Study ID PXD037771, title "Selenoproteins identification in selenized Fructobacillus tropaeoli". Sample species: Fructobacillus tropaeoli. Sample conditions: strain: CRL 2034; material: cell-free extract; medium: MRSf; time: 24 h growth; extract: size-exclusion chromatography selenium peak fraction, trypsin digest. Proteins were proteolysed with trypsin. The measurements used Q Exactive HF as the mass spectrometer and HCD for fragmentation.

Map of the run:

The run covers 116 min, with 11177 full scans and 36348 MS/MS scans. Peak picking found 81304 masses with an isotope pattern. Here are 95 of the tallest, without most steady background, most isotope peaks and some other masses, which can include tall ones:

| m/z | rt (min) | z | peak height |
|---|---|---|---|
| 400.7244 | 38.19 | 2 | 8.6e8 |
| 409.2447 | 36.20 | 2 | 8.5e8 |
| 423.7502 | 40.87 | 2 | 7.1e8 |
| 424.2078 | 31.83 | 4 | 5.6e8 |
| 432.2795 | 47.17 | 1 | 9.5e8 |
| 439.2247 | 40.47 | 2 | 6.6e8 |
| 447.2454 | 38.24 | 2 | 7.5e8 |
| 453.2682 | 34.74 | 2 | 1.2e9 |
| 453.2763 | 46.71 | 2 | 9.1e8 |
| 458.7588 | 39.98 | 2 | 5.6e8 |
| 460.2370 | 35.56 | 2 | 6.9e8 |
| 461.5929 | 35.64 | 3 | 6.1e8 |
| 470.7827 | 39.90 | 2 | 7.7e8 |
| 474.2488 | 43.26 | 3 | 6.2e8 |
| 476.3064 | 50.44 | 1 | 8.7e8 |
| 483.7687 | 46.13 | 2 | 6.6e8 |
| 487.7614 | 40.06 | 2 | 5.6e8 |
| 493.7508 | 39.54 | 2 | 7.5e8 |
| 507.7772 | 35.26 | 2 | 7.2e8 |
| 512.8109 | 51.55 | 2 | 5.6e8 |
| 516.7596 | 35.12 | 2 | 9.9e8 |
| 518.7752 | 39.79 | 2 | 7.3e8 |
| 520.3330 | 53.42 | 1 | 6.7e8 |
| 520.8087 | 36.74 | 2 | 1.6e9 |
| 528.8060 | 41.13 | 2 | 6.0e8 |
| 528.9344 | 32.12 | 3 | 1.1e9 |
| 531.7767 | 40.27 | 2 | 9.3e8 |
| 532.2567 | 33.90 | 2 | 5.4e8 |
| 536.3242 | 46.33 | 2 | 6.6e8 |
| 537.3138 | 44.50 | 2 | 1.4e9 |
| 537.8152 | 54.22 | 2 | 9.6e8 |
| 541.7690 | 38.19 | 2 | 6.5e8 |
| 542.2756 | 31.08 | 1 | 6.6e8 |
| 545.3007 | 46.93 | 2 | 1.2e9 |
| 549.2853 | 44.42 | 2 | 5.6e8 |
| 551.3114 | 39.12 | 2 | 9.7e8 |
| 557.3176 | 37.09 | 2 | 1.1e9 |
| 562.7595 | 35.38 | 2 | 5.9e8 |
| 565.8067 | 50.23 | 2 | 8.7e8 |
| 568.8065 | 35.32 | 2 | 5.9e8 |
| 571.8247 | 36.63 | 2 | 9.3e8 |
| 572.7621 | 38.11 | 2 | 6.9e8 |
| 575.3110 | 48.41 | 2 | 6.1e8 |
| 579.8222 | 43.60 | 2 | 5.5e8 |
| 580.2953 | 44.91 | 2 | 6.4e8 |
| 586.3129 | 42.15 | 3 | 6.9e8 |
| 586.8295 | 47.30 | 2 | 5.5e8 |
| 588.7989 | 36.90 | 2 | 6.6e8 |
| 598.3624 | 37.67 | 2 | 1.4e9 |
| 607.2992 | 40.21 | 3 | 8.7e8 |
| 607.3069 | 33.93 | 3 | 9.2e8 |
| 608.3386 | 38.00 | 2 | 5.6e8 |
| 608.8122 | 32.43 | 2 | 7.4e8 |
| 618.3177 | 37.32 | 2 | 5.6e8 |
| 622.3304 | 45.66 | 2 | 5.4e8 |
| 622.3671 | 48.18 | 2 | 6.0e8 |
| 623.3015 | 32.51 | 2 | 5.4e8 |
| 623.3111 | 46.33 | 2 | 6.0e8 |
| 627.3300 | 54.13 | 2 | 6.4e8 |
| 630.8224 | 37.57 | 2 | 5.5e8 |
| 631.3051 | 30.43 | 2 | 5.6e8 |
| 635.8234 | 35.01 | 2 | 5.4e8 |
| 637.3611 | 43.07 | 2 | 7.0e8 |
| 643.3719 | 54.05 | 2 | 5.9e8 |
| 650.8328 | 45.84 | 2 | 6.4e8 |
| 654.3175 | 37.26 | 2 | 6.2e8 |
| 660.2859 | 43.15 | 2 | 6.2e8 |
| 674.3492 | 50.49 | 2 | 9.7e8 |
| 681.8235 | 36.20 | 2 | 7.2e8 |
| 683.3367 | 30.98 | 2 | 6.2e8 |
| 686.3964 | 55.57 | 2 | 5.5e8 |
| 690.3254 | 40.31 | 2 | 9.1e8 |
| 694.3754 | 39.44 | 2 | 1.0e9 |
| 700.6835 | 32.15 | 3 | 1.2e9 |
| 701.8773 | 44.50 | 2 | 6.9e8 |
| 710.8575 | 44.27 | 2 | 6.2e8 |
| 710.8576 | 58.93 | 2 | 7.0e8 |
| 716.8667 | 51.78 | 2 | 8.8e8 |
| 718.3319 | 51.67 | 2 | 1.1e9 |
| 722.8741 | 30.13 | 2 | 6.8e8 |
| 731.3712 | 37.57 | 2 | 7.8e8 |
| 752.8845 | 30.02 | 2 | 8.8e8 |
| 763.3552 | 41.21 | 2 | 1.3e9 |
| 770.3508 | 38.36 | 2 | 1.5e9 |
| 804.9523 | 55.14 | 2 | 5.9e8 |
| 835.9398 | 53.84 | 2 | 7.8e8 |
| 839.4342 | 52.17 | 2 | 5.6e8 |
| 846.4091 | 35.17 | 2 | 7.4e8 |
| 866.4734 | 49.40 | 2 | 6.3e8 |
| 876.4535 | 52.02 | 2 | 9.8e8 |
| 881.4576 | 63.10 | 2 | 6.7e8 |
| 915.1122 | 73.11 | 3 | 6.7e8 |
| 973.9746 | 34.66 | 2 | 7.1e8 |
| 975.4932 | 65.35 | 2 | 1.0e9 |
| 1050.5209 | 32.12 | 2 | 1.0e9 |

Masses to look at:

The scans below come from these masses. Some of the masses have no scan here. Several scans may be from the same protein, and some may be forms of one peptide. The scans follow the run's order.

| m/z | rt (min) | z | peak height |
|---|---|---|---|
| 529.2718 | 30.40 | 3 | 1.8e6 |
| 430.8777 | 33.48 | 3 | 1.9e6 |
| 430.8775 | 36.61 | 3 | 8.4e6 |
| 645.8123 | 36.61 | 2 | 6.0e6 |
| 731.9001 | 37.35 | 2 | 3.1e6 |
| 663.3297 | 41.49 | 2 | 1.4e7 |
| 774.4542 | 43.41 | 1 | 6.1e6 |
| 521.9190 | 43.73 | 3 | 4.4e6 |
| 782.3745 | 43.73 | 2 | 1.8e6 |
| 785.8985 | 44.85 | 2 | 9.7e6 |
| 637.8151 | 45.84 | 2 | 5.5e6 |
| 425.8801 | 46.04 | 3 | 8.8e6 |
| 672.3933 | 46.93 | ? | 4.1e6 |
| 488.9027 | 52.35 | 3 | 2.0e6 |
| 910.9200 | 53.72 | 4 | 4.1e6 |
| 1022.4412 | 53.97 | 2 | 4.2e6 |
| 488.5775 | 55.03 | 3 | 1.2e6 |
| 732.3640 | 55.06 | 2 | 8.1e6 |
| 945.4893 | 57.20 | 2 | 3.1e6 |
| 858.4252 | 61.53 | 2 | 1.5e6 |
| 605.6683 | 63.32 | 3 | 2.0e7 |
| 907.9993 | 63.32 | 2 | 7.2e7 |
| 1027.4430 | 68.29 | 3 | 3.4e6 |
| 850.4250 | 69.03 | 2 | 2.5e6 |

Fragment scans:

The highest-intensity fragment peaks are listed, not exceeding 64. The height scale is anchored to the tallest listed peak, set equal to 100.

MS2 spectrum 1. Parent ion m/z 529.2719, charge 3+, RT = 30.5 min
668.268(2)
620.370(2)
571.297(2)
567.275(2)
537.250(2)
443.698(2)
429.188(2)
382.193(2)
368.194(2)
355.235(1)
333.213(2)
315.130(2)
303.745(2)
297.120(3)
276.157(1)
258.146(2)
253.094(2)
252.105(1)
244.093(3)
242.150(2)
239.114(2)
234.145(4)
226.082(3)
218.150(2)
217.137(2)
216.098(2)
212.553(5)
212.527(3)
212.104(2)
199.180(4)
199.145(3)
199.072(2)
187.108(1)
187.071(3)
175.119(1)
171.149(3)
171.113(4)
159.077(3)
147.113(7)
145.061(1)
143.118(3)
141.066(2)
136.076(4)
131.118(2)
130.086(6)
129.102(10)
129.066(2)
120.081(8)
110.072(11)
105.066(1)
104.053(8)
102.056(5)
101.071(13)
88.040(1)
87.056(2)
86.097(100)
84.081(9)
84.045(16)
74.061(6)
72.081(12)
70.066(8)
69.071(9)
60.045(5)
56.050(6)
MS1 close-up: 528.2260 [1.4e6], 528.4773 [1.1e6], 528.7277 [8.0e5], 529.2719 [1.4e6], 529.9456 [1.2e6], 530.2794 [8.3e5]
Suggested sequence: MIHNAPNTSSSIVSK
How sure: probable, 90%
Not ruled out: nothing close
From: ABC transporter-associated protein (sufB, A0A3F3H0T0)
Identified fragments:
86.097 → imm L/I
72.081 → imm V
110.072 → imm H
129.102 → y_1-H2O
84.081 → imm K-NH3
70.066 → imm P
104.053 → imm M
147.113 → y_1
130.086 → y_1-NH3
74.061 → y_1(2+)
60.045 → imm S
234.145 → y_2
217.137 → a_2
620.370 → y_6
216.098 → internal NT
333.213 → y_3
567.275 → b_5
212.104 → internal PN
382.193 → b_3
87.056 → imm N
187.108 → internal VS

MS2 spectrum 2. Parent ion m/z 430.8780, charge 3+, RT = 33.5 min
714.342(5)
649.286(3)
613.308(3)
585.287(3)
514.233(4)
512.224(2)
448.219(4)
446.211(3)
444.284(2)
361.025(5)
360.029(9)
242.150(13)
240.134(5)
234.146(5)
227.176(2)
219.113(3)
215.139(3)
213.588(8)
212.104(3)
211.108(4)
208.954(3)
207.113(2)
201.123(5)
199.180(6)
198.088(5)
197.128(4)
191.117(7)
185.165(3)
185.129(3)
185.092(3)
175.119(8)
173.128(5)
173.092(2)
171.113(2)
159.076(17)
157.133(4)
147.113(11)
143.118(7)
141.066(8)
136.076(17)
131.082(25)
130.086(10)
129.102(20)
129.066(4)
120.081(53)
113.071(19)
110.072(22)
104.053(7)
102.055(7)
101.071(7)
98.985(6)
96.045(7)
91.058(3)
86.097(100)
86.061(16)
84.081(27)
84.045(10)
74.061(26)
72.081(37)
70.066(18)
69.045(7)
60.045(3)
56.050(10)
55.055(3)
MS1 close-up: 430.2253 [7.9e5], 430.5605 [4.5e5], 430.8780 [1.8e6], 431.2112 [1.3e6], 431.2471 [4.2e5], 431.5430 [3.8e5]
Suggested sequence: GTGALLEHM[Oxidation]MSK
How sure: possible, 55%
Not ruled out: GTGALLEHMM[Oxidation]SK - possible, 45%
The fragments leave the site open.
From: Cell shape-determining protein MreB (mreB, A0A3F3H0Y8)
Identified fragments (top candidate):
86.097 → imm L/I
84.081 → imm K-NH3
74.061 → y_1(2+)
131.082 → a_2
110.072 → imm H
129.102 → y_1-H2O
159.076 → b_2
242.150 → internal GAL
147.113 → y_1
84.045 → imm E-H2O
130.086 → y_1-NH3
141.066 → b_2-H2O
104.053 → imm M
102.055 → imm E
234.146 → y_2
198.088 → b_3-H2O
649.286 → y_5
585.287 → y_5-CH4SO
60.045 → imm S
446.211 → y_7(2+)
512.224 → y_4

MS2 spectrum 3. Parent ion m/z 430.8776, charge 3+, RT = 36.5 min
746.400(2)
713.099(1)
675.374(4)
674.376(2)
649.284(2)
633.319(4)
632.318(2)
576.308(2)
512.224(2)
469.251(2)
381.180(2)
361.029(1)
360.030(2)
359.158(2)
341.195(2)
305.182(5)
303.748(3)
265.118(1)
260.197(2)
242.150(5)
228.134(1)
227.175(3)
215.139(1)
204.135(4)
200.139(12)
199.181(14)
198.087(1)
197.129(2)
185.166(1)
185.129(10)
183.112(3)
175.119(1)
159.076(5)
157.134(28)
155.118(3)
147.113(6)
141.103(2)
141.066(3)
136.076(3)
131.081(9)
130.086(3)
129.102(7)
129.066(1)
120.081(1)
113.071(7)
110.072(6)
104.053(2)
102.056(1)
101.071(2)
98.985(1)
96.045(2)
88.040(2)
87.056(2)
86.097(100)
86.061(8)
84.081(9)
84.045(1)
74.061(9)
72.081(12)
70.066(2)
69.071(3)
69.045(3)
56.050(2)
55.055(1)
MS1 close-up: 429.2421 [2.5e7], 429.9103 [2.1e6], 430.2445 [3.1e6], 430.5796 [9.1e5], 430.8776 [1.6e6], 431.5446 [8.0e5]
Suggested sequence: GTGALLEHMM[Oxidation]SK
How sure: likely, 80%
Not ruled out: GTGALLEHM[Oxidation]MSK - unlikely, 10%
The fragments leave the site open.
From: Cell shape-determining protein MreB (mreB, A0A3F3H0Y8)
Identified fragments (top candidate):
86.097 → imm L/I
157.134 → internal AL-CO
199.181 → internal LL-CO
185.129 → internal AL
131.081 → a_2
84.081 → imm K-NH3
74.061 → y_1(2+)
129.102 → y_1-H2O
110.072 → imm H
147.113 → y_1
159.076 → b_2
242.150 → internal GAL
141.066 → b_2-H2O
227.175 → internal LL
130.086 → y_1-NH3
512.224 → y_4
101.071 → internal GA-CO
381.180 → y_3
104.053 → imm M
649.284 → y_5
102.056 → imm E
84.045 → imm E-H2O
129.066 → internal GA
198.087 → b_3-H2O

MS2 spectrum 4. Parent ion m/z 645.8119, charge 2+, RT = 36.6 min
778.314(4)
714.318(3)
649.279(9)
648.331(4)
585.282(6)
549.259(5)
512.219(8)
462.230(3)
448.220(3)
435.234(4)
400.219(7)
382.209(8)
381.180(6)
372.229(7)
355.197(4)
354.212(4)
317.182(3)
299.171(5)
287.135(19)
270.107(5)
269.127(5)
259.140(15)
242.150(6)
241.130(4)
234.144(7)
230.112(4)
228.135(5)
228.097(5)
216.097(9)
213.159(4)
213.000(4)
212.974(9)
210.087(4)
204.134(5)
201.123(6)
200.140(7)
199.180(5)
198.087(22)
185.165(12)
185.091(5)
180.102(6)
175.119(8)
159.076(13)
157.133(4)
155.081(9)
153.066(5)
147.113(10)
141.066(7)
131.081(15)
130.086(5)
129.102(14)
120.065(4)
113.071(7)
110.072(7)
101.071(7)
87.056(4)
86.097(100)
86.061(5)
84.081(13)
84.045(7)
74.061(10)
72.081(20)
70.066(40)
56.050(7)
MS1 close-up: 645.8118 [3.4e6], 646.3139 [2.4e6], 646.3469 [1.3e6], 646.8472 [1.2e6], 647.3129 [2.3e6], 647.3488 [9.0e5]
Suggested sequence: GTGALLEHMM[Oxidation]SK
How sure: probable, 95%
Not ruled out: GTGALLEHM[Oxidation]MSK - unlikely, 5%
The fragments leave the site open.
From: Cell shape-determining protein MreB (mreB, A0A3F3H0Y8)
Identified fragments (top candidate):
86.097 → imm L/I
198.087 → b_3-H2O
287.135 → b_4
259.140 → a_4
131.081 → a_2
129.102 → y_1-H2O
159.076 → b_2
84.081 → imm K-NH3
74.061 → imm T
147.113 → y_1
649.279 → y_5
216.097 → b_3
512.219 → y_4
382.209 → b_5-H2O
110.072 → imm H
141.066 → b_2-H2O
400.219 → b_5
234.144 → y_2
84.045 → imm E-H2O
381.180 → y_3
242.150 → internal GAL
585.282 → y_5-CH4SO
130.086 → y_1-NH3
269.127 → b_4-H2O
230.112 → internal TGA
778.314 → y_6
714.318 → y_6-CH4SO
317.182 → y_3-CH4SO
448.220 → y_4-CH4SO

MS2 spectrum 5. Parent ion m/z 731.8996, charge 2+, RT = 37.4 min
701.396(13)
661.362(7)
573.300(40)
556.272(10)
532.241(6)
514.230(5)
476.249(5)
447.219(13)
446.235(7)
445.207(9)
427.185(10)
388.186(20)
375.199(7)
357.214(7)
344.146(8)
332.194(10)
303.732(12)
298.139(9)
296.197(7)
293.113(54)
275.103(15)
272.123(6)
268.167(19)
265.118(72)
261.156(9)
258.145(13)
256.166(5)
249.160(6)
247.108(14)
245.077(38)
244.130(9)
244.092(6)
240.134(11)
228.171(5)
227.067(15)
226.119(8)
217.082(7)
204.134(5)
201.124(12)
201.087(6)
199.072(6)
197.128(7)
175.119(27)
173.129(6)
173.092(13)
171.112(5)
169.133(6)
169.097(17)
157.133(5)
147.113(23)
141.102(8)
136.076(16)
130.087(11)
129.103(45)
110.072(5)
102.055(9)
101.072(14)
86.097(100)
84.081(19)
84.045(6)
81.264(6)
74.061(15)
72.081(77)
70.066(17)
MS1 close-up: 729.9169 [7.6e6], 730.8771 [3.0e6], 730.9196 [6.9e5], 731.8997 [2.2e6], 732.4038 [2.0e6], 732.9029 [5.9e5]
Suggested sequence: EYLGSLVKPTNNK
How sure: confident, 99%
Not ruled out: nothing close
From: ABC transporter-associated protein (sufB, A0A3F3H0T0)
Identified fragments:
86.097 → imm L/I
72.081 → imm V
265.118 → a_2
293.113 → b_2
129.103 → y_1-H2O
573.300 → y_5
147.113 → y_1
388.186 → b_3-H2O
84.081 → imm K-NH3
70.066 → imm P
136.076 → imm Y
275.103 → b_2-H2O
74.061 → imm T
258.145 → internal LGS
701.396 → y_6
201.124 → internal SL
130.087 → y_1-NH3
240.134 → internal LGS-H2O
556.272 → y_5-NH3
102.055 → a_1
445.207 → b_4-H2O
244.130 → y_2-NH3
261.156 → y_2
357.214 → internal GSLV
375.199 → y_3
532.241 → b_5-H2O
84.045 → imm E-H2O
173.129 → internal SL-CO
171.112 → internal LG
476.249 → y_4
228.171 → internal VK

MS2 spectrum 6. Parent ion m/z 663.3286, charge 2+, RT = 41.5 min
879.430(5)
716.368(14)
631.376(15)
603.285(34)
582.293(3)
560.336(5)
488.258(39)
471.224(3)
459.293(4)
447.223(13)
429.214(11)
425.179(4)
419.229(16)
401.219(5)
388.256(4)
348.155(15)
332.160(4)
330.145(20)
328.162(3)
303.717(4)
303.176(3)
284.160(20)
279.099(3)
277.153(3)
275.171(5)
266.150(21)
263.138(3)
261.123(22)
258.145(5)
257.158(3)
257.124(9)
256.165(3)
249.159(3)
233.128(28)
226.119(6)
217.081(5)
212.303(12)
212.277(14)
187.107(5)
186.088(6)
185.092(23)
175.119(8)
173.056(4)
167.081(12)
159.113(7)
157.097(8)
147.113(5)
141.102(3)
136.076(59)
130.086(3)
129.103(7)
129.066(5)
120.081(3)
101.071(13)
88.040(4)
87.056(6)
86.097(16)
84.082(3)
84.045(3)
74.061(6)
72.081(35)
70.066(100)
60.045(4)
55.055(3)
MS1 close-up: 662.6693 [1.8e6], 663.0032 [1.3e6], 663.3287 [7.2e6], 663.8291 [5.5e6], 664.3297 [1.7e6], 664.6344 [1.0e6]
Suggested sequence: YPSVYLN[Deamidated]GQGAR
How sure: confident, 99%
Not ruled out: nothing close
From: ABC transporter-associated protein (sufB, A0A3F3H0T0)
Identified fragments:
70.066 → imm P
136.076 → imm Y
488.258 → y_5
72.081 → imm V
603.285 → y_6
233.128 → a_2
185.092 → internal PS
261.123 → b_2
266.150 → internal PSV-H2O
330.145 → b_3-H2O
284.160 → internal PSV
86.097 → imm L/I
419.229 → a_4
348.155 → b_3
716.368 → y_7
101.071 → imm Q
447.223 → b_4
167.081 → internal PS-H2O
429.214 → b_4-H2O
257.124 → internal QGA
157.097 → internal PS-CO
175.119 → y_1
159.113 → internal SV-CO
186.088 → internal GQ
187.107 → internal SV
129.066 → internal GA
879.430 → y_8
173.056 → internal N[Deamidated]G
60.045 → imm S
263.138 → internal VY
84.045 → imm Q-NH3
249.159 → internal YL-CO
303.176 → y_3
277.153 → internal YL

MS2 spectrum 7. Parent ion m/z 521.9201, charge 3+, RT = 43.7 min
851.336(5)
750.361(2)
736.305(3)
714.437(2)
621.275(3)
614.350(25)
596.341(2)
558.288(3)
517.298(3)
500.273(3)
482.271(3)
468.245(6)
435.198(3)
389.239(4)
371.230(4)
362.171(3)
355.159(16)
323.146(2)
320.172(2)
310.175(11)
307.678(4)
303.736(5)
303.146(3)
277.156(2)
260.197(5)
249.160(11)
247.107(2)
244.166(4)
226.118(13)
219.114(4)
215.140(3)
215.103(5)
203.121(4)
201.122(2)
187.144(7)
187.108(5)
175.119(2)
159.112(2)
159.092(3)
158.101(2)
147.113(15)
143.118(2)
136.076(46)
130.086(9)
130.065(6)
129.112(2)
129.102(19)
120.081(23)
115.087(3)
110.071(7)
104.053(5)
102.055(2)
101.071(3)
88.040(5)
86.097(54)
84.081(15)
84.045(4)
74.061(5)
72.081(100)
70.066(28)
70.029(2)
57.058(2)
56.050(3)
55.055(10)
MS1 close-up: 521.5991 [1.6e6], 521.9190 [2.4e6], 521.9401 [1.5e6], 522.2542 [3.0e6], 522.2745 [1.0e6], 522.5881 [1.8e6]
Suggested sequence: YRDWDDVPQELK
How sure: confident, 99%
Not ruled out: nothing close
From: ABC transporter-associated protein (sufB, A0A3F3H0T0)
Identified fragments:
72.081 → imm V
86.097 → imm L/I
136.076 → imm Y
70.066 → imm P
614.350 → y_5
129.102 → y_1-H2O
355.159 → internal PQE
84.081 → imm K-NH3
147.113 → y_1
226.118 → internal PQ
130.086 → y_1-NH3
468.245 → internal PQEL
74.061 → y_1(2+)
187.108 → internal DV-CO
88.040 → imm D
260.197 → y_2
851.336 → b_6
215.103 → internal DV
389.239 → y_3
84.045 → imm E-H2O
307.678 → y_5(2+)
371.230 → y_3-H2O
736.305 → b_5
101.071 → imm Q
159.092 → imm W
517.298 → y_4
435.198 → b_3
303.146 → b_2-NH3
621.275 → b_4
500.273 → y_4-NH3
102.055 → imm E
320.172 → b_2
596.341 → y_5-H2O
129.112 → imm R

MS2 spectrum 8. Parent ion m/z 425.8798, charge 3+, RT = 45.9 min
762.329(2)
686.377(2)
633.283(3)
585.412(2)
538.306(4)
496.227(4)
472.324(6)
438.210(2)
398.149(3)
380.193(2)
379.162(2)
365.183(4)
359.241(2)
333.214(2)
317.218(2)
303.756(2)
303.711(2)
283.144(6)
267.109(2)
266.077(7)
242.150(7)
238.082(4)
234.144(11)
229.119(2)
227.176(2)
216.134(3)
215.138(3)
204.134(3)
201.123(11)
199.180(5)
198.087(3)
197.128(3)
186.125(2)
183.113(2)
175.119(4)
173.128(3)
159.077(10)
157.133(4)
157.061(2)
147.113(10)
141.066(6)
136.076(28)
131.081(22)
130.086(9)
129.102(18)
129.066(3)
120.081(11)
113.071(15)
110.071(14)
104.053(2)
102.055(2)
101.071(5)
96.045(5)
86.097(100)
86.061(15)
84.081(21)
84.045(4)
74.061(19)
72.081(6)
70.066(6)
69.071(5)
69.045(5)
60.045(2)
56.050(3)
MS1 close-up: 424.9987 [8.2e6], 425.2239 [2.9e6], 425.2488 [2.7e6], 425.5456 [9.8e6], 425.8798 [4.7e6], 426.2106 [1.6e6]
Suggested sequence: GTGALLEHMMSK as its M+1 isotope
How sure: confident, 99%
Not ruled out: nothing close
From: Cell shape-determining protein MreB (mreB, A0A3F3H0Y8)
Identified fragments:
86.097 → imm L/I
131.081 → a_2
84.081 → imm K-NH3
74.061 → y_1(2+)
129.102 → y_1-H2O
110.071 → imm H
234.144 → y_2
159.077 → b_2
147.113 → y_1
130.086 → y_1-NH3
242.150 → internal GAL
141.066 → b_2-H2O
101.071 → internal GA-CO
199.180 → internal LL-CO
496.227 → y_4
84.045 → imm E-H2O
365.183 → y_3
398.149 → internal EHM
198.087 → b_3-H2O
216.134 → y_2-H2O
633.283 → y_5
129.066 → internal GA
104.053 → imm M
380.193 → internal LEH
762.329 → y_6
60.045 → imm S
102.055 → imm E
438.210 → y_7(2+)
267.109 → internal EH
227.176 → internal LL

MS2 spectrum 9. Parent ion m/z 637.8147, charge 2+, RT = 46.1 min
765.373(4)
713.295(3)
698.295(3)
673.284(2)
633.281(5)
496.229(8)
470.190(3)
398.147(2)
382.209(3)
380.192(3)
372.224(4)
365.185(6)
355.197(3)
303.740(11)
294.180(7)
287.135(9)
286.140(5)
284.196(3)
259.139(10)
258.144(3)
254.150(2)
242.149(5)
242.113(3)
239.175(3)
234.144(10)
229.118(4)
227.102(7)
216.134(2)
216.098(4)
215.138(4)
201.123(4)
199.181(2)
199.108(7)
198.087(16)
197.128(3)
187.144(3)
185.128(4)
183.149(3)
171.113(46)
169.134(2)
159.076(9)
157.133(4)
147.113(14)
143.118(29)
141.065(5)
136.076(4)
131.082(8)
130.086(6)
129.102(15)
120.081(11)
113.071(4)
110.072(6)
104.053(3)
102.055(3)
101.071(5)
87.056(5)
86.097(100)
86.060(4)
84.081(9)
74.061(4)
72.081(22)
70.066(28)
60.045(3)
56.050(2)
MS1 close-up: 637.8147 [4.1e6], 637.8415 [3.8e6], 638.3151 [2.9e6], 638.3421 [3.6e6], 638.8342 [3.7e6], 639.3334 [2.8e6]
Compared with scan 4, this peptide measures about 15.99 Da lighter. Recurring here: that scan's b_2, b_3, b_4, y_1 and y_2. Moved by the same mass: that scan's y_3 to 365.185, y_4 to 496.229, y_5 to 633.281.
Suggested sequence: GTGALLEHMMSK
How sure: confident, 99%
Not ruled out: nothing close
From: Cell shape-determining protein MreB (mreB, A0A3F3H0Y8)
Identified fragments:
86.097 → imm L/I
198.087 → b_3-H2O
129.102 → y_1-H2O
147.113 → y_1
234.144 → y_2
259.139 → a_4
84.081 → imm K-NH3
287.135 → b_4
159.076 → b_2
496.229 → y_4
131.082 → a_2
130.086 → y_1-NH3
110.072 → imm H
365.185 → y_3
242.149 → internal GAL
633.281 → y_5
141.065 → b_2-H2O
216.098 → b_3
185.128 → internal AL
74.061 → imm T
157.133 → internal AL-CO
382.209 → b_5-H2O
102.055 → imm E
380.192 → internal LEH
60.045 → imm S
104.053 → imm M
398.147 → internal EHM
216.134 → y_2-H2O

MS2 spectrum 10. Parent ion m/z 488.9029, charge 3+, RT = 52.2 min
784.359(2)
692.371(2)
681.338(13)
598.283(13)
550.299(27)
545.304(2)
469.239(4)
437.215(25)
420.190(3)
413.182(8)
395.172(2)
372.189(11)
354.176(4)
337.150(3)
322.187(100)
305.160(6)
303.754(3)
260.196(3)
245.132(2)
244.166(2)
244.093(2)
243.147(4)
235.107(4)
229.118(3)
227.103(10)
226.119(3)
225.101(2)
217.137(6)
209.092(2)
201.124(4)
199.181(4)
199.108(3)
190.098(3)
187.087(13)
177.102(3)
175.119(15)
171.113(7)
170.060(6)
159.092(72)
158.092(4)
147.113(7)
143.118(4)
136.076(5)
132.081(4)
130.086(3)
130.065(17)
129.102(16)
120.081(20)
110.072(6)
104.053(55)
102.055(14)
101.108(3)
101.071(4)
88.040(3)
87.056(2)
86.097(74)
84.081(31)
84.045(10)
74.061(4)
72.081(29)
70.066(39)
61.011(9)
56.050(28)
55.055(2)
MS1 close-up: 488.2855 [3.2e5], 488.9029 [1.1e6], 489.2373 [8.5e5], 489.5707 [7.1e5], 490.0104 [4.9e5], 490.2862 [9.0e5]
Suggested sequence: KNEPEWMLDFR
How sure: confident, 99%
Not ruled out: nothing close
From: ABC transporter-associated protein (sufB, A0A3F3H0T0)
Identified fragments:
322.187 → y_2
86.097 → imm L/I
159.092 → imm W
104.053 → imm M
70.066 → imm P
84.081 → imm K-NH3
550.299 → y_4
437.215 → y_3
120.081 → imm F
175.119 → y_1
102.055 → imm E
598.283 → b_5
681.338 → y_5
372.189 → b_3
84.045 → imm E-H2O
227.103 → internal EP
413.182 → internal PEW
305.160 → y_2-NH3
217.137 → internal ML-CO
201.124 → internal LD-CO
243.147 → b_2
354.176 → b_3-H2O
469.239 → b_4
158.092 → y_1-NH3
420.190 → y_3-NH3
229.118 → internal LD
226.119 → b_2-NH3
199.108 → internal EP-CO
101.108 → a_1
88.040 → imm D
244.093 → internal NE
395.172 → internal PEW-H2O
209.092 → internal EP-H2O
784.359 → b_6
245.132 → internal ML
87.056 → imm N

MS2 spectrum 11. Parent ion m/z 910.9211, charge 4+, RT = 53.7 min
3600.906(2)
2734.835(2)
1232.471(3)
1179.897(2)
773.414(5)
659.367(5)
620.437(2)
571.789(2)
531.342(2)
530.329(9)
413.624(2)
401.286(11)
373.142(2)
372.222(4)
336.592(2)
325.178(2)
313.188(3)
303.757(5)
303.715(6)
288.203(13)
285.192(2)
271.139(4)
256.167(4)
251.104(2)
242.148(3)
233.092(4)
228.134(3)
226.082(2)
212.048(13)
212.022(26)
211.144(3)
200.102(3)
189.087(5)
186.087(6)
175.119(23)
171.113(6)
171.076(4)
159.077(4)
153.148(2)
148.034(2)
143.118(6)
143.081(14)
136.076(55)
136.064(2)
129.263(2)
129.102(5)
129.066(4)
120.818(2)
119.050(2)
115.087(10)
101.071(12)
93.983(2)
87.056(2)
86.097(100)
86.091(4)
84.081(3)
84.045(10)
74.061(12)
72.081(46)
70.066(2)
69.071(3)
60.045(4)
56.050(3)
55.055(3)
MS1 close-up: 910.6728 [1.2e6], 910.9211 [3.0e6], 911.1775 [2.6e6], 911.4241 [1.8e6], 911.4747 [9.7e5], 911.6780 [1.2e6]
Suggested sequence: AAIGADEEYAHGFHDDYQAVYSTGQGLNEEIIR as its M+1 isotope
How sure: probable, 85%
Not ruled out: another sequence or form - unlikely, 15%
From: ABC transporter-associated protein (sufB, A0A3F3H0T0)
Identified fragments:
86.097 → imm L/I
136.076 → imm Y
72.081 → imm V
175.119 → y_1
143.081 → b_2
288.203 → y_2
74.061 → imm T
101.071 → imm Q
401.286 → y_3
115.087 → a_2
84.045 → imm E-H2O
530.329 → y_4
143.118 → internal IG-CO
186.087 → internal GQ
171.113 → internal IG
773.414 → y_6
659.367 → y_5
189.087 → internal ST
233.092 → internal YS-H2O
256.167 → b_3
159.077 → internal TG
60.045 → imm S
129.066 → internal GA
171.076 → internal ST-H2O
200.102 → internal QA
242.148 → internal AIG
313.188 → b_4
228.134 → internal LN
285.192 → a_4
251.104 → internal YS
87.056 → imm N

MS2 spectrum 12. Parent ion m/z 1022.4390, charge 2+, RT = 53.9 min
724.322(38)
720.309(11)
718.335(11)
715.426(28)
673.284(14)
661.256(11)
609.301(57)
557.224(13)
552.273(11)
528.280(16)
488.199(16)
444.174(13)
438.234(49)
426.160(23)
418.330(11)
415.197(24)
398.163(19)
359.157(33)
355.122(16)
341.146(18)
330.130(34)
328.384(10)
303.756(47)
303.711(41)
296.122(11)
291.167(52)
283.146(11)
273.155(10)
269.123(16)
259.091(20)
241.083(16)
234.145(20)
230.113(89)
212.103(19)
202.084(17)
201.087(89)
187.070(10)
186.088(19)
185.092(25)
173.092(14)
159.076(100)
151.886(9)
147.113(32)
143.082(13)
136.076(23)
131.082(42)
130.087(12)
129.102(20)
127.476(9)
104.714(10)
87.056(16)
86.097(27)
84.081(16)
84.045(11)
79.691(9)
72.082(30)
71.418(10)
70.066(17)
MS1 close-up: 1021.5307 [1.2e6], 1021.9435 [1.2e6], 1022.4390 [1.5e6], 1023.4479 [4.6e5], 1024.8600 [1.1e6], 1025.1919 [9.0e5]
Suggested sequence: SAAEENATMEWVDGNFGSK as its M+1 isotope
How sure: probable, 90%
Not ruled out: SAAEEN[Deamidated]ATMEWVDGNFGSK - unlikely, 5%
Either deamidation, or the instrument picked a heavier isotope.
From: ABC transporter-associated protein (sufB, A0A3F3H0T0)
Identified fragments (top candidate):
159.076 → b_2
201.087 → internal AE
230.113 → b_3
609.301 → y_6
291.167 → y_3
438.234 → y_4
131.082 → a_2
724.322 → y_7
330.130 → internal AEE
359.157 → b_4
147.113 → y_1
72.082 → imm V
415.197 → internal EWV
129.102 → y_1-H2O
259.091 → internal EE
234.145 → y_2
186.088 → internal NA
212.103 → b_3-H2O
341.146 → b_4-H2O
488.199 → b_5
87.056 → imm N
84.081 → imm K-NH3
241.083 → internal EE-H2O
173.092 → internal AT
673.284 → b_7
444.174 → internal AEEN
143.082 → internal AA
130.087 → y_1-NH3
84.045 → imm E-H2O
552.273 → y_5
273.155 → y_3-H2O

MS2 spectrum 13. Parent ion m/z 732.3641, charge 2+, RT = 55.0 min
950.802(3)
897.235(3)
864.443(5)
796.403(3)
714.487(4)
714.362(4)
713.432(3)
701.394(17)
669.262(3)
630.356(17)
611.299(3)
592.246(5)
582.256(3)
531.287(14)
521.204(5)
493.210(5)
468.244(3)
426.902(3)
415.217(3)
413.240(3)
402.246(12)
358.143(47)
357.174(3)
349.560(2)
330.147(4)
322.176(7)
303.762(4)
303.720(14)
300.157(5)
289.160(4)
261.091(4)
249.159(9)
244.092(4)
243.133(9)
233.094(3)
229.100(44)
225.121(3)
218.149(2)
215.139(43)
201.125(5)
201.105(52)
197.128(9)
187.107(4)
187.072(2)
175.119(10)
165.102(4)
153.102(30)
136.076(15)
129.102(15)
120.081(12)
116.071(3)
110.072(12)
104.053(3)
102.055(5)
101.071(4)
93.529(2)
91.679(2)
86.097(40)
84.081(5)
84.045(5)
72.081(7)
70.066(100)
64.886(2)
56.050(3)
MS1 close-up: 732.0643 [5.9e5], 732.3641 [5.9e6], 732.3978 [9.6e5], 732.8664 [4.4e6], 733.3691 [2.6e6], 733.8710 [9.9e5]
Suggested sequence: ELPMEYAVELNR
How sure: confident, 99%
Not ruled out: nothing close
From: ABC transporter-associated protein (sufB, A0A3F3H0T0)
Identified fragments:
70.066 → imm P
201.105 → internal PM-CO
358.143 → internal PME
229.100 → internal PM
215.139 → a_2
86.097 → imm L/I
630.356 → y_5
701.394 → y_6
136.076 → imm Y
531.287 → y_4
402.246 → y_3
175.119 → y_1
243.133 → b_2
72.081 → imm V
322.176 → b_3-H2O
300.157 → internal AVE
864.443 → y_7
521.204 → internal PMEY
102.055 → a_1
84.045 → imm E-H2O
592.246 → internal PMEYA
261.091 → internal ME
289.160 → y_2
611.299 → y_10(2+)
225.121 → b_2-H2O
413.240 → internal AVEL
104.053 → imm M
357.174 → internal ELN
233.094 → internal ME-CO
582.256 → b_5-H2O

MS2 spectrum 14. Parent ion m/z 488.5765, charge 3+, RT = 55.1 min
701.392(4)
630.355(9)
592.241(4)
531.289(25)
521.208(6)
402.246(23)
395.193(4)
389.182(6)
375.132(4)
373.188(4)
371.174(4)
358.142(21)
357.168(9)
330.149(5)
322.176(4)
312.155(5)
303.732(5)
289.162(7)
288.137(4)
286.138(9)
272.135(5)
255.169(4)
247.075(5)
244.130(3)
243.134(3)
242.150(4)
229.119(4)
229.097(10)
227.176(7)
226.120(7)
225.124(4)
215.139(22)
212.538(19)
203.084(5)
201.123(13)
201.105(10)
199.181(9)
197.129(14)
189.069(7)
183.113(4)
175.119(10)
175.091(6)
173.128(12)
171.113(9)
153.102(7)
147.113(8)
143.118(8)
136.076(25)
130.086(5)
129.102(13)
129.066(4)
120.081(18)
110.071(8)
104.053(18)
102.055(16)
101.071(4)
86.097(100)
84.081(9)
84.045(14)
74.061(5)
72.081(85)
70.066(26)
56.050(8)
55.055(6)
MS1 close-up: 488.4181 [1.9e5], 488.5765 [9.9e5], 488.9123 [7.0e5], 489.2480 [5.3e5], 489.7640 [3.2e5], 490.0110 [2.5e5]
Same neutral mass as scan 13, in a different charge state and at about the same time. Shared peaks include scan 13's b_2, y_1, y_2, y_3, y_4, y_5 and y_6.
Suggested sequence: ELPMEYAVELNR
How sure: confident, 99%
Not ruled out: nothing close
From: ABC transporter-associated protein (sufB, A0A3F3H0T0)
Identified fragments:
86.097 → imm L/I
72.081 → imm V
70.066 → imm P
531.289 → y_4
136.076 → imm Y
402.246 → y_3
215.139 → a_2
358.142 → internal PME
104.053 → imm M
102.055 → a_1
84.045 → imm E-H2O
201.123 → internal VE-CO
175.119 → y_1
171.113 → internal AV
630.355 → y_5
143.118 → internal AV-CO
289.162 → y_2
521.208 → internal PMEY
272.135 → y_2-NH3
592.241 → internal PMEYA
322.176 → b_3-H2O
701.392 → y_6
229.119 → internal VE
225.124 → b_2-H2O
243.134 → b_2

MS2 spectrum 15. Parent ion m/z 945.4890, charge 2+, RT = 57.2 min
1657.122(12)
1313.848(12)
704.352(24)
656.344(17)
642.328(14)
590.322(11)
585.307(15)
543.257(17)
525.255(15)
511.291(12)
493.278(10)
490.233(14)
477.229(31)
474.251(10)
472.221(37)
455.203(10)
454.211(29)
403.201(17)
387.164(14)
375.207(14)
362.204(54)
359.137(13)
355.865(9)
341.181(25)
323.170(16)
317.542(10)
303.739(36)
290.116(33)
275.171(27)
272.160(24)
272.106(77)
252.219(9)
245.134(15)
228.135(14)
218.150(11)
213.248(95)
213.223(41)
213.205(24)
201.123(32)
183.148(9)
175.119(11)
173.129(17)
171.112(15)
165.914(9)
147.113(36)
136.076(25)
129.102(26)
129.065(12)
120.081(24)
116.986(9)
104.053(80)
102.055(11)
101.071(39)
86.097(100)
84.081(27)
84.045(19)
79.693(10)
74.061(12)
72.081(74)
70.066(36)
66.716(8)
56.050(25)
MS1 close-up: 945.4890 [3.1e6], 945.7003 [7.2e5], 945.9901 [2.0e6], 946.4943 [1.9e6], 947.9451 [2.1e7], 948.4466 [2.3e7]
Suggested sequence: GTMLSIAVAGEGVNLDSGAK
How sure: confident, 99%
Not ruled out: nothing close
From: ABC transporter-associated protein (sufB, A0A3F3H0T0)
Identified fragments:
86.097 → imm L/I
104.053 → imm M
272.106 → b_3-H2O
72.081 → imm V
362.204 → y_4
101.071 → internal AG-CO
472.221 → b_5-H2O
147.113 → y_1
290.116 → b_3
201.123 → y_2-NH3
477.229 → y_5
84.081 → imm K-NH3
275.171 → y_3
129.102 → y_1-H2O
704.352 → y_7
272.160 → internal SIA
84.045 → imm E-H2O
656.344 → b_7-H2O
403.201 → b_4
585.307 → b_6-H2O
245.134 → internal ML
171.112 → internal AV
228.135 → internal NL
490.233 → b_5
375.207 → a_4
74.061 → imm T
129.065 → internal AG
102.055 → imm E
218.150 → y_2

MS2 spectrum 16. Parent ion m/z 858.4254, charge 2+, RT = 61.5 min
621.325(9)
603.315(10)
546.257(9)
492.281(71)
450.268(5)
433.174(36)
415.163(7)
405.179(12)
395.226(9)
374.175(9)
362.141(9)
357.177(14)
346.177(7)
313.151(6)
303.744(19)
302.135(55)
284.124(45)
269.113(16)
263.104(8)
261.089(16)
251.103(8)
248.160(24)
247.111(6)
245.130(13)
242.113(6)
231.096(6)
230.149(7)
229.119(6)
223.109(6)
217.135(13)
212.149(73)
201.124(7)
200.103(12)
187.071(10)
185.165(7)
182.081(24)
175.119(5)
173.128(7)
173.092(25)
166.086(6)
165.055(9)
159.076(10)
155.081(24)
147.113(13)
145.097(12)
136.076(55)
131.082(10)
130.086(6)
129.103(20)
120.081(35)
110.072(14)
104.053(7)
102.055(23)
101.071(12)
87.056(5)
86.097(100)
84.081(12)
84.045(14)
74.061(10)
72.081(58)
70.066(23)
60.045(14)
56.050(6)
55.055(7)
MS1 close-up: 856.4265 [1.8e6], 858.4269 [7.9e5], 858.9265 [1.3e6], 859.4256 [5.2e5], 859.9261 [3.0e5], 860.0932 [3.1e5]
Suggested sequence: ATEMIVM[Oxidation]GFVEPFTK
How sure: confident, 99%
Not ruled out: nothing close
From: ABC transporter-associated protein (sufB, A0A3F3H0T0)
Identified fragments:
86.097 → imm L/I
492.281 → y_4
72.081 → imm V
302.135 → b_3
284.124 → b_3-H2O
433.174 → b_4
120.081 → imm F
173.092 → b_2
248.160 → y_2
155.081 → b_2-H2O
70.066 → imm P
102.055 → imm E
129.103 → y_1-H2O
261.089 → internal EM
84.045 → imm E-H2O
245.130 → internal MI
147.113 → y_1
217.135 → internal MI-CO
84.081 → imm K-NH3
405.179 → a_4
145.097 → a_2
74.061 → imm T
603.315 → y_5-H2O
546.257 → b_5
395.226 → y_3
374.175 → internal EMI
621.325 → y_5
230.149 → y_2-H2O
415.163 → b_4-H2O
201.124 → internal VE-CO
346.177 → internal PFT
104.053 → imm M
247.111 → internal VM[Oxidation]
229.119 → internal VE
130.086 → y_1-NH3
231.096 → internal TE

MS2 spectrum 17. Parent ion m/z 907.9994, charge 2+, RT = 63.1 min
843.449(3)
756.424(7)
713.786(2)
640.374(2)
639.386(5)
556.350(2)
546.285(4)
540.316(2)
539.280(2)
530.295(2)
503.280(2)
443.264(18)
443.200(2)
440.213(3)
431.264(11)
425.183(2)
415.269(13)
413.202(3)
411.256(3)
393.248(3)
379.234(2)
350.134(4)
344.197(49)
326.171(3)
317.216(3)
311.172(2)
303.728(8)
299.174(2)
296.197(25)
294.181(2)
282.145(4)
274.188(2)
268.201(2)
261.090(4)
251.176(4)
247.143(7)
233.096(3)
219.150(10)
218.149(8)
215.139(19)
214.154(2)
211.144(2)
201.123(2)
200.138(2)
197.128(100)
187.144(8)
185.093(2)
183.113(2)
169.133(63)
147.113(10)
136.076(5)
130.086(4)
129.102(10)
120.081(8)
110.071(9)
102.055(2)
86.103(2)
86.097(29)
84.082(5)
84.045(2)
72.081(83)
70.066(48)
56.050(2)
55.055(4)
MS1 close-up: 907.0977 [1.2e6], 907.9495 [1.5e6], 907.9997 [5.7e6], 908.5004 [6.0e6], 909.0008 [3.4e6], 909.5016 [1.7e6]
Suggested sequence: LTVPVFVSESPLDNVAK
How sure: confident, 99%
Not ruled out: nothing close
From: Cell shape-determining protein MreB (mreB, A0A3F3H0Y8)
Identified fragments:
197.128 → b_2-H2O
72.081 → imm V
344.197 → internal PVF
70.066 → imm P
86.097 → imm L/I
296.197 → b_3-H2O
215.139 → b_2
443.264 → internal VPVF
431.264 → y_4
129.102 → y_1-H2O
147.113 → y_1
219.150 → internal VF-CO
120.081 → imm F
218.149 → y_2
187.144 → a_2
247.143 → internal VF
756.424 → y_7
84.082 → imm K-NH3
639.386 → b_6-H2O
546.285 → y_5
130.086 → y_1-NH3
411.256 → b_4
317.216 → y_3
393.248 → b_4-H2O
843.449 → y_8
440.213 → internal PLDN
413.202 → internal SPLD
326.171 → internal PLD
201.123 → y_2-NH3
200.138 → y_2-H2O
211.144 → internal PL
530.295 → internal PVFVS
84.045 → imm E-H2O
185.093 → internal SP
539.280 → internal PLDNV
102.055 → imm E

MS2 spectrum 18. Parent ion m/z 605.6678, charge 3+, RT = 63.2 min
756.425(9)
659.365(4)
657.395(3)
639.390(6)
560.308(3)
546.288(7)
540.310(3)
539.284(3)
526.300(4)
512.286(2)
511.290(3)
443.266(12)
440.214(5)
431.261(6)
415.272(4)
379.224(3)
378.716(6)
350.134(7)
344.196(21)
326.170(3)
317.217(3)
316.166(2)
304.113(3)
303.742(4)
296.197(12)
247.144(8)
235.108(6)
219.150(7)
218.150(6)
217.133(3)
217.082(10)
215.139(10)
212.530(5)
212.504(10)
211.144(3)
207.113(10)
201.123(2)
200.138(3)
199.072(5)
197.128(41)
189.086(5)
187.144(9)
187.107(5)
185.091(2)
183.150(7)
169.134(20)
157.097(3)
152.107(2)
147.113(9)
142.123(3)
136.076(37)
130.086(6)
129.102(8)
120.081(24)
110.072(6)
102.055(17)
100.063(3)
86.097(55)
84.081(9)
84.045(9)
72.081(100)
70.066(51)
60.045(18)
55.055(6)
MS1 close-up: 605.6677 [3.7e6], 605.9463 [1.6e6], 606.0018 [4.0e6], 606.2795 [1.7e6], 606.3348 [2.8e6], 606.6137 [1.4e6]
Same neutral mass as scan 17, at another charge and at about the same time. The peaks in common include scan 17's b_2, y_1, y_2, y_3, y_4, y_5 and y_7.
Suggested sequence: LTVPVFVSESPLDNVAK
How sure: confident, 99%
Not ruled out: nothing close
From: Cell shape-determining protein MreB (mreB, A0A3F3H0Y8)
Identified fragments:
72.081 → imm V
86.097 → imm L/I
70.066 → imm P
197.128 → b_2-H2O
120.081 → imm F
344.196 → internal PVF
60.045 → imm S
102.055 → imm E
296.197 → b_3-H2O
443.266 → internal VPVF
217.082 → internal SE
215.139 → b_2
756.425 → y_7
147.113 → y_1
84.045 → imm E-H2O
84.081 → imm K-NH3
187.144 → a_2
247.144 → internal VF
129.102 → y_1-H2O
183.150 → internal PL-CO
219.150 → internal VF-CO
546.288 → y_5
378.716 → y_7(2+)
639.390 → b_6-H2O
130.086 → y_1-NH3
218.150 → y_2
431.261 → y_4
189.086 → internal SE-CO
199.072 → internal SE-H2O
440.214 → internal PLDN
187.107 → internal VS
659.365 → y_6
211.144 → internal PL
539.284 → internal PLDNV
326.170 → internal PLD
657.395 → b_6
304.113 → internal SES
157.097 → internal SP-CO
317.217 → y_3
200.138 → y_2-H2O
201.123 → y_2-NH3
185.091 → internal SP

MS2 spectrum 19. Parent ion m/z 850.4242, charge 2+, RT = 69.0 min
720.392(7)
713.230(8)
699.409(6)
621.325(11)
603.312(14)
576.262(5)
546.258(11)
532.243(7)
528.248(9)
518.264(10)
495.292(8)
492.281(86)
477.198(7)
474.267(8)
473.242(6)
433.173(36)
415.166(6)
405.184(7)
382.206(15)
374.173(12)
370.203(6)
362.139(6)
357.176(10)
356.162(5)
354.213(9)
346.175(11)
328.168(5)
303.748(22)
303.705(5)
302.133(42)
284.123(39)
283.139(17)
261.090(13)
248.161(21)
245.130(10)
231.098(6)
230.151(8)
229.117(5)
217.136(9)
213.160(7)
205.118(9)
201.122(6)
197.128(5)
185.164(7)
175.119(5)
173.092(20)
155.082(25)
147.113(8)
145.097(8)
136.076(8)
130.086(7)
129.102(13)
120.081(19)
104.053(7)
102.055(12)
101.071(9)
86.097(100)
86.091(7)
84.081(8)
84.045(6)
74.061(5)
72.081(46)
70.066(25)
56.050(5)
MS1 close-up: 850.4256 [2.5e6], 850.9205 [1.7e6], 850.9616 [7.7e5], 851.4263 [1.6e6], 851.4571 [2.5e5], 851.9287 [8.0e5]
Against scan 16, the neutral mass is about 16.00 Da lighter. Shared peaks include that scan's b_2, b_3, b_4, b_5, y_1, y_2, y_4 and y_5.
Suggested sequence: ATEMIVMGFVEPFTK
How sure: confident, 99%
Not ruled out: nothing close
From: ABC transporter-associated protein (sufB, A0A3F3H0T0)
Identified fragments:
86.097 → imm L/I
492.281 → y_4
72.081 → imm V
302.133 → b_3
284.123 → b_3-H2O
433.173 → b_4
155.082 → b_2-H2O
70.066 → imm P
248.161 → y_2
173.092 → b_2
120.081 → imm F
603.312 → y_5-H2O
129.102 → y_1-H2O
261.090 → internal EM
102.055 → imm E
374.173 → internal EMI
546.258 → b_5
346.175 → internal PFT
621.325 → y_5
518.264 → a_5
245.130 → internal MI
217.136 → internal MI-CO
528.248 → b_5-H2O
230.151 → y_2-H2O
147.113 → y_1
145.097 → a_2
474.267 → y_4-H2O
84.081 → imm K-NH3
130.086 → y_1-NH3
104.053 → imm M
720.392 → y_6
213.160 → internal IV
185.164 → internal IV-CO
84.045 → imm E-H2O
473.242 → internal EMIV
362.139 → internal TEM
201.122 → internal VE-CO
231.098 → internal TE
415.166 → b_4-H2O
328.168 → internal PFT-H2O
229.117 → internal VE
356.162 → internal EMI-H2O
74.061 → imm T

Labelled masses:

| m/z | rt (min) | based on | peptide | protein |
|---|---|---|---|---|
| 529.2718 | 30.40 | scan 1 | MIHNAPNTSSSIVSK | sufB |
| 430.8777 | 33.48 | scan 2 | GTGALLEHM[Oxidation]MSK (site uncertain) | mreB |
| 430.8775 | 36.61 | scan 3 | GTGALLEHMM[Oxidation]SK (site uncertain) | mreB |
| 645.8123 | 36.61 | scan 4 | GTGALLEHMM[Oxidation]SK (site uncertain) | mreB |
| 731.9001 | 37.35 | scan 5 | EYLGSLVKPTNNK | sufB |
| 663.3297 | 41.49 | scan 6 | YPSVYLN[Deamidated]GQGAR | sufB |
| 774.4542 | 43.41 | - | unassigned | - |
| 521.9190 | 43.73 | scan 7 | YRDWDDVPQELK | sufB |
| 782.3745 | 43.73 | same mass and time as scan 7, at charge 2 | YRDWDDVPQELK | sufB |
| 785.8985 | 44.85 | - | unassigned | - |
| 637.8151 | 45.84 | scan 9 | GTGALLEHMMSK | mreB |
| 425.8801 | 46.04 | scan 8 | GTGALLEHMMSK as its M+1 isotope | mreB |
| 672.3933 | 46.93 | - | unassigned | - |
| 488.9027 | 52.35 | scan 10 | KNEPEWMLDFR | sufB |
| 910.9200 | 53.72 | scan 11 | AAIGADEEYAHGFHDDYQAVYSTGQGLNEEIIR as its M+1 isotope | sufB |
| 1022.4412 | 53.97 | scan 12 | SAAEENATMEWVDGNFGSK as its M+1 isotope | sufB |
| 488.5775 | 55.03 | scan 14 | ELPMEYAVELNR | sufB |
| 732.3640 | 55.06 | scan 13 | ELPMEYAVELNR | sufB |
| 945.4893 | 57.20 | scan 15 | GTMLSIAVAGEGVNLDSGAK | sufB |
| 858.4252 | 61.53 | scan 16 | ATEMIVM[Oxidation]GFVEPFTK | sufB |
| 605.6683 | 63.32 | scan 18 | LTVPVFVSESPLDNVAK | mreB |
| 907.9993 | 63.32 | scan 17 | LTVPVFVSESPLDNVAK | mreB |
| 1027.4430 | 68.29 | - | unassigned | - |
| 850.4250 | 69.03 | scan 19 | ATEMIVMGFVEPFTK | sufB |

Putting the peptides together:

- Scans 1, 5, 6, 7, 10, 11, 12, 13, 14, 15, 16 and 19: 10 peptides of ABC transporter-associated protein (sufB, A0A3F3H0T0). These scans cover residues 14-46, 52-62, 100-111, 170-182, 287-305, 310-356 and 439-465 of its 476 residues.
- Scans 2, 3, 4, 8, 9, 17 and 18: 2 peptides of Cell shape-determining protein MreB (mreB, A0A3F3H0Y8). These scans cover residues 298-326 of its 327 residues.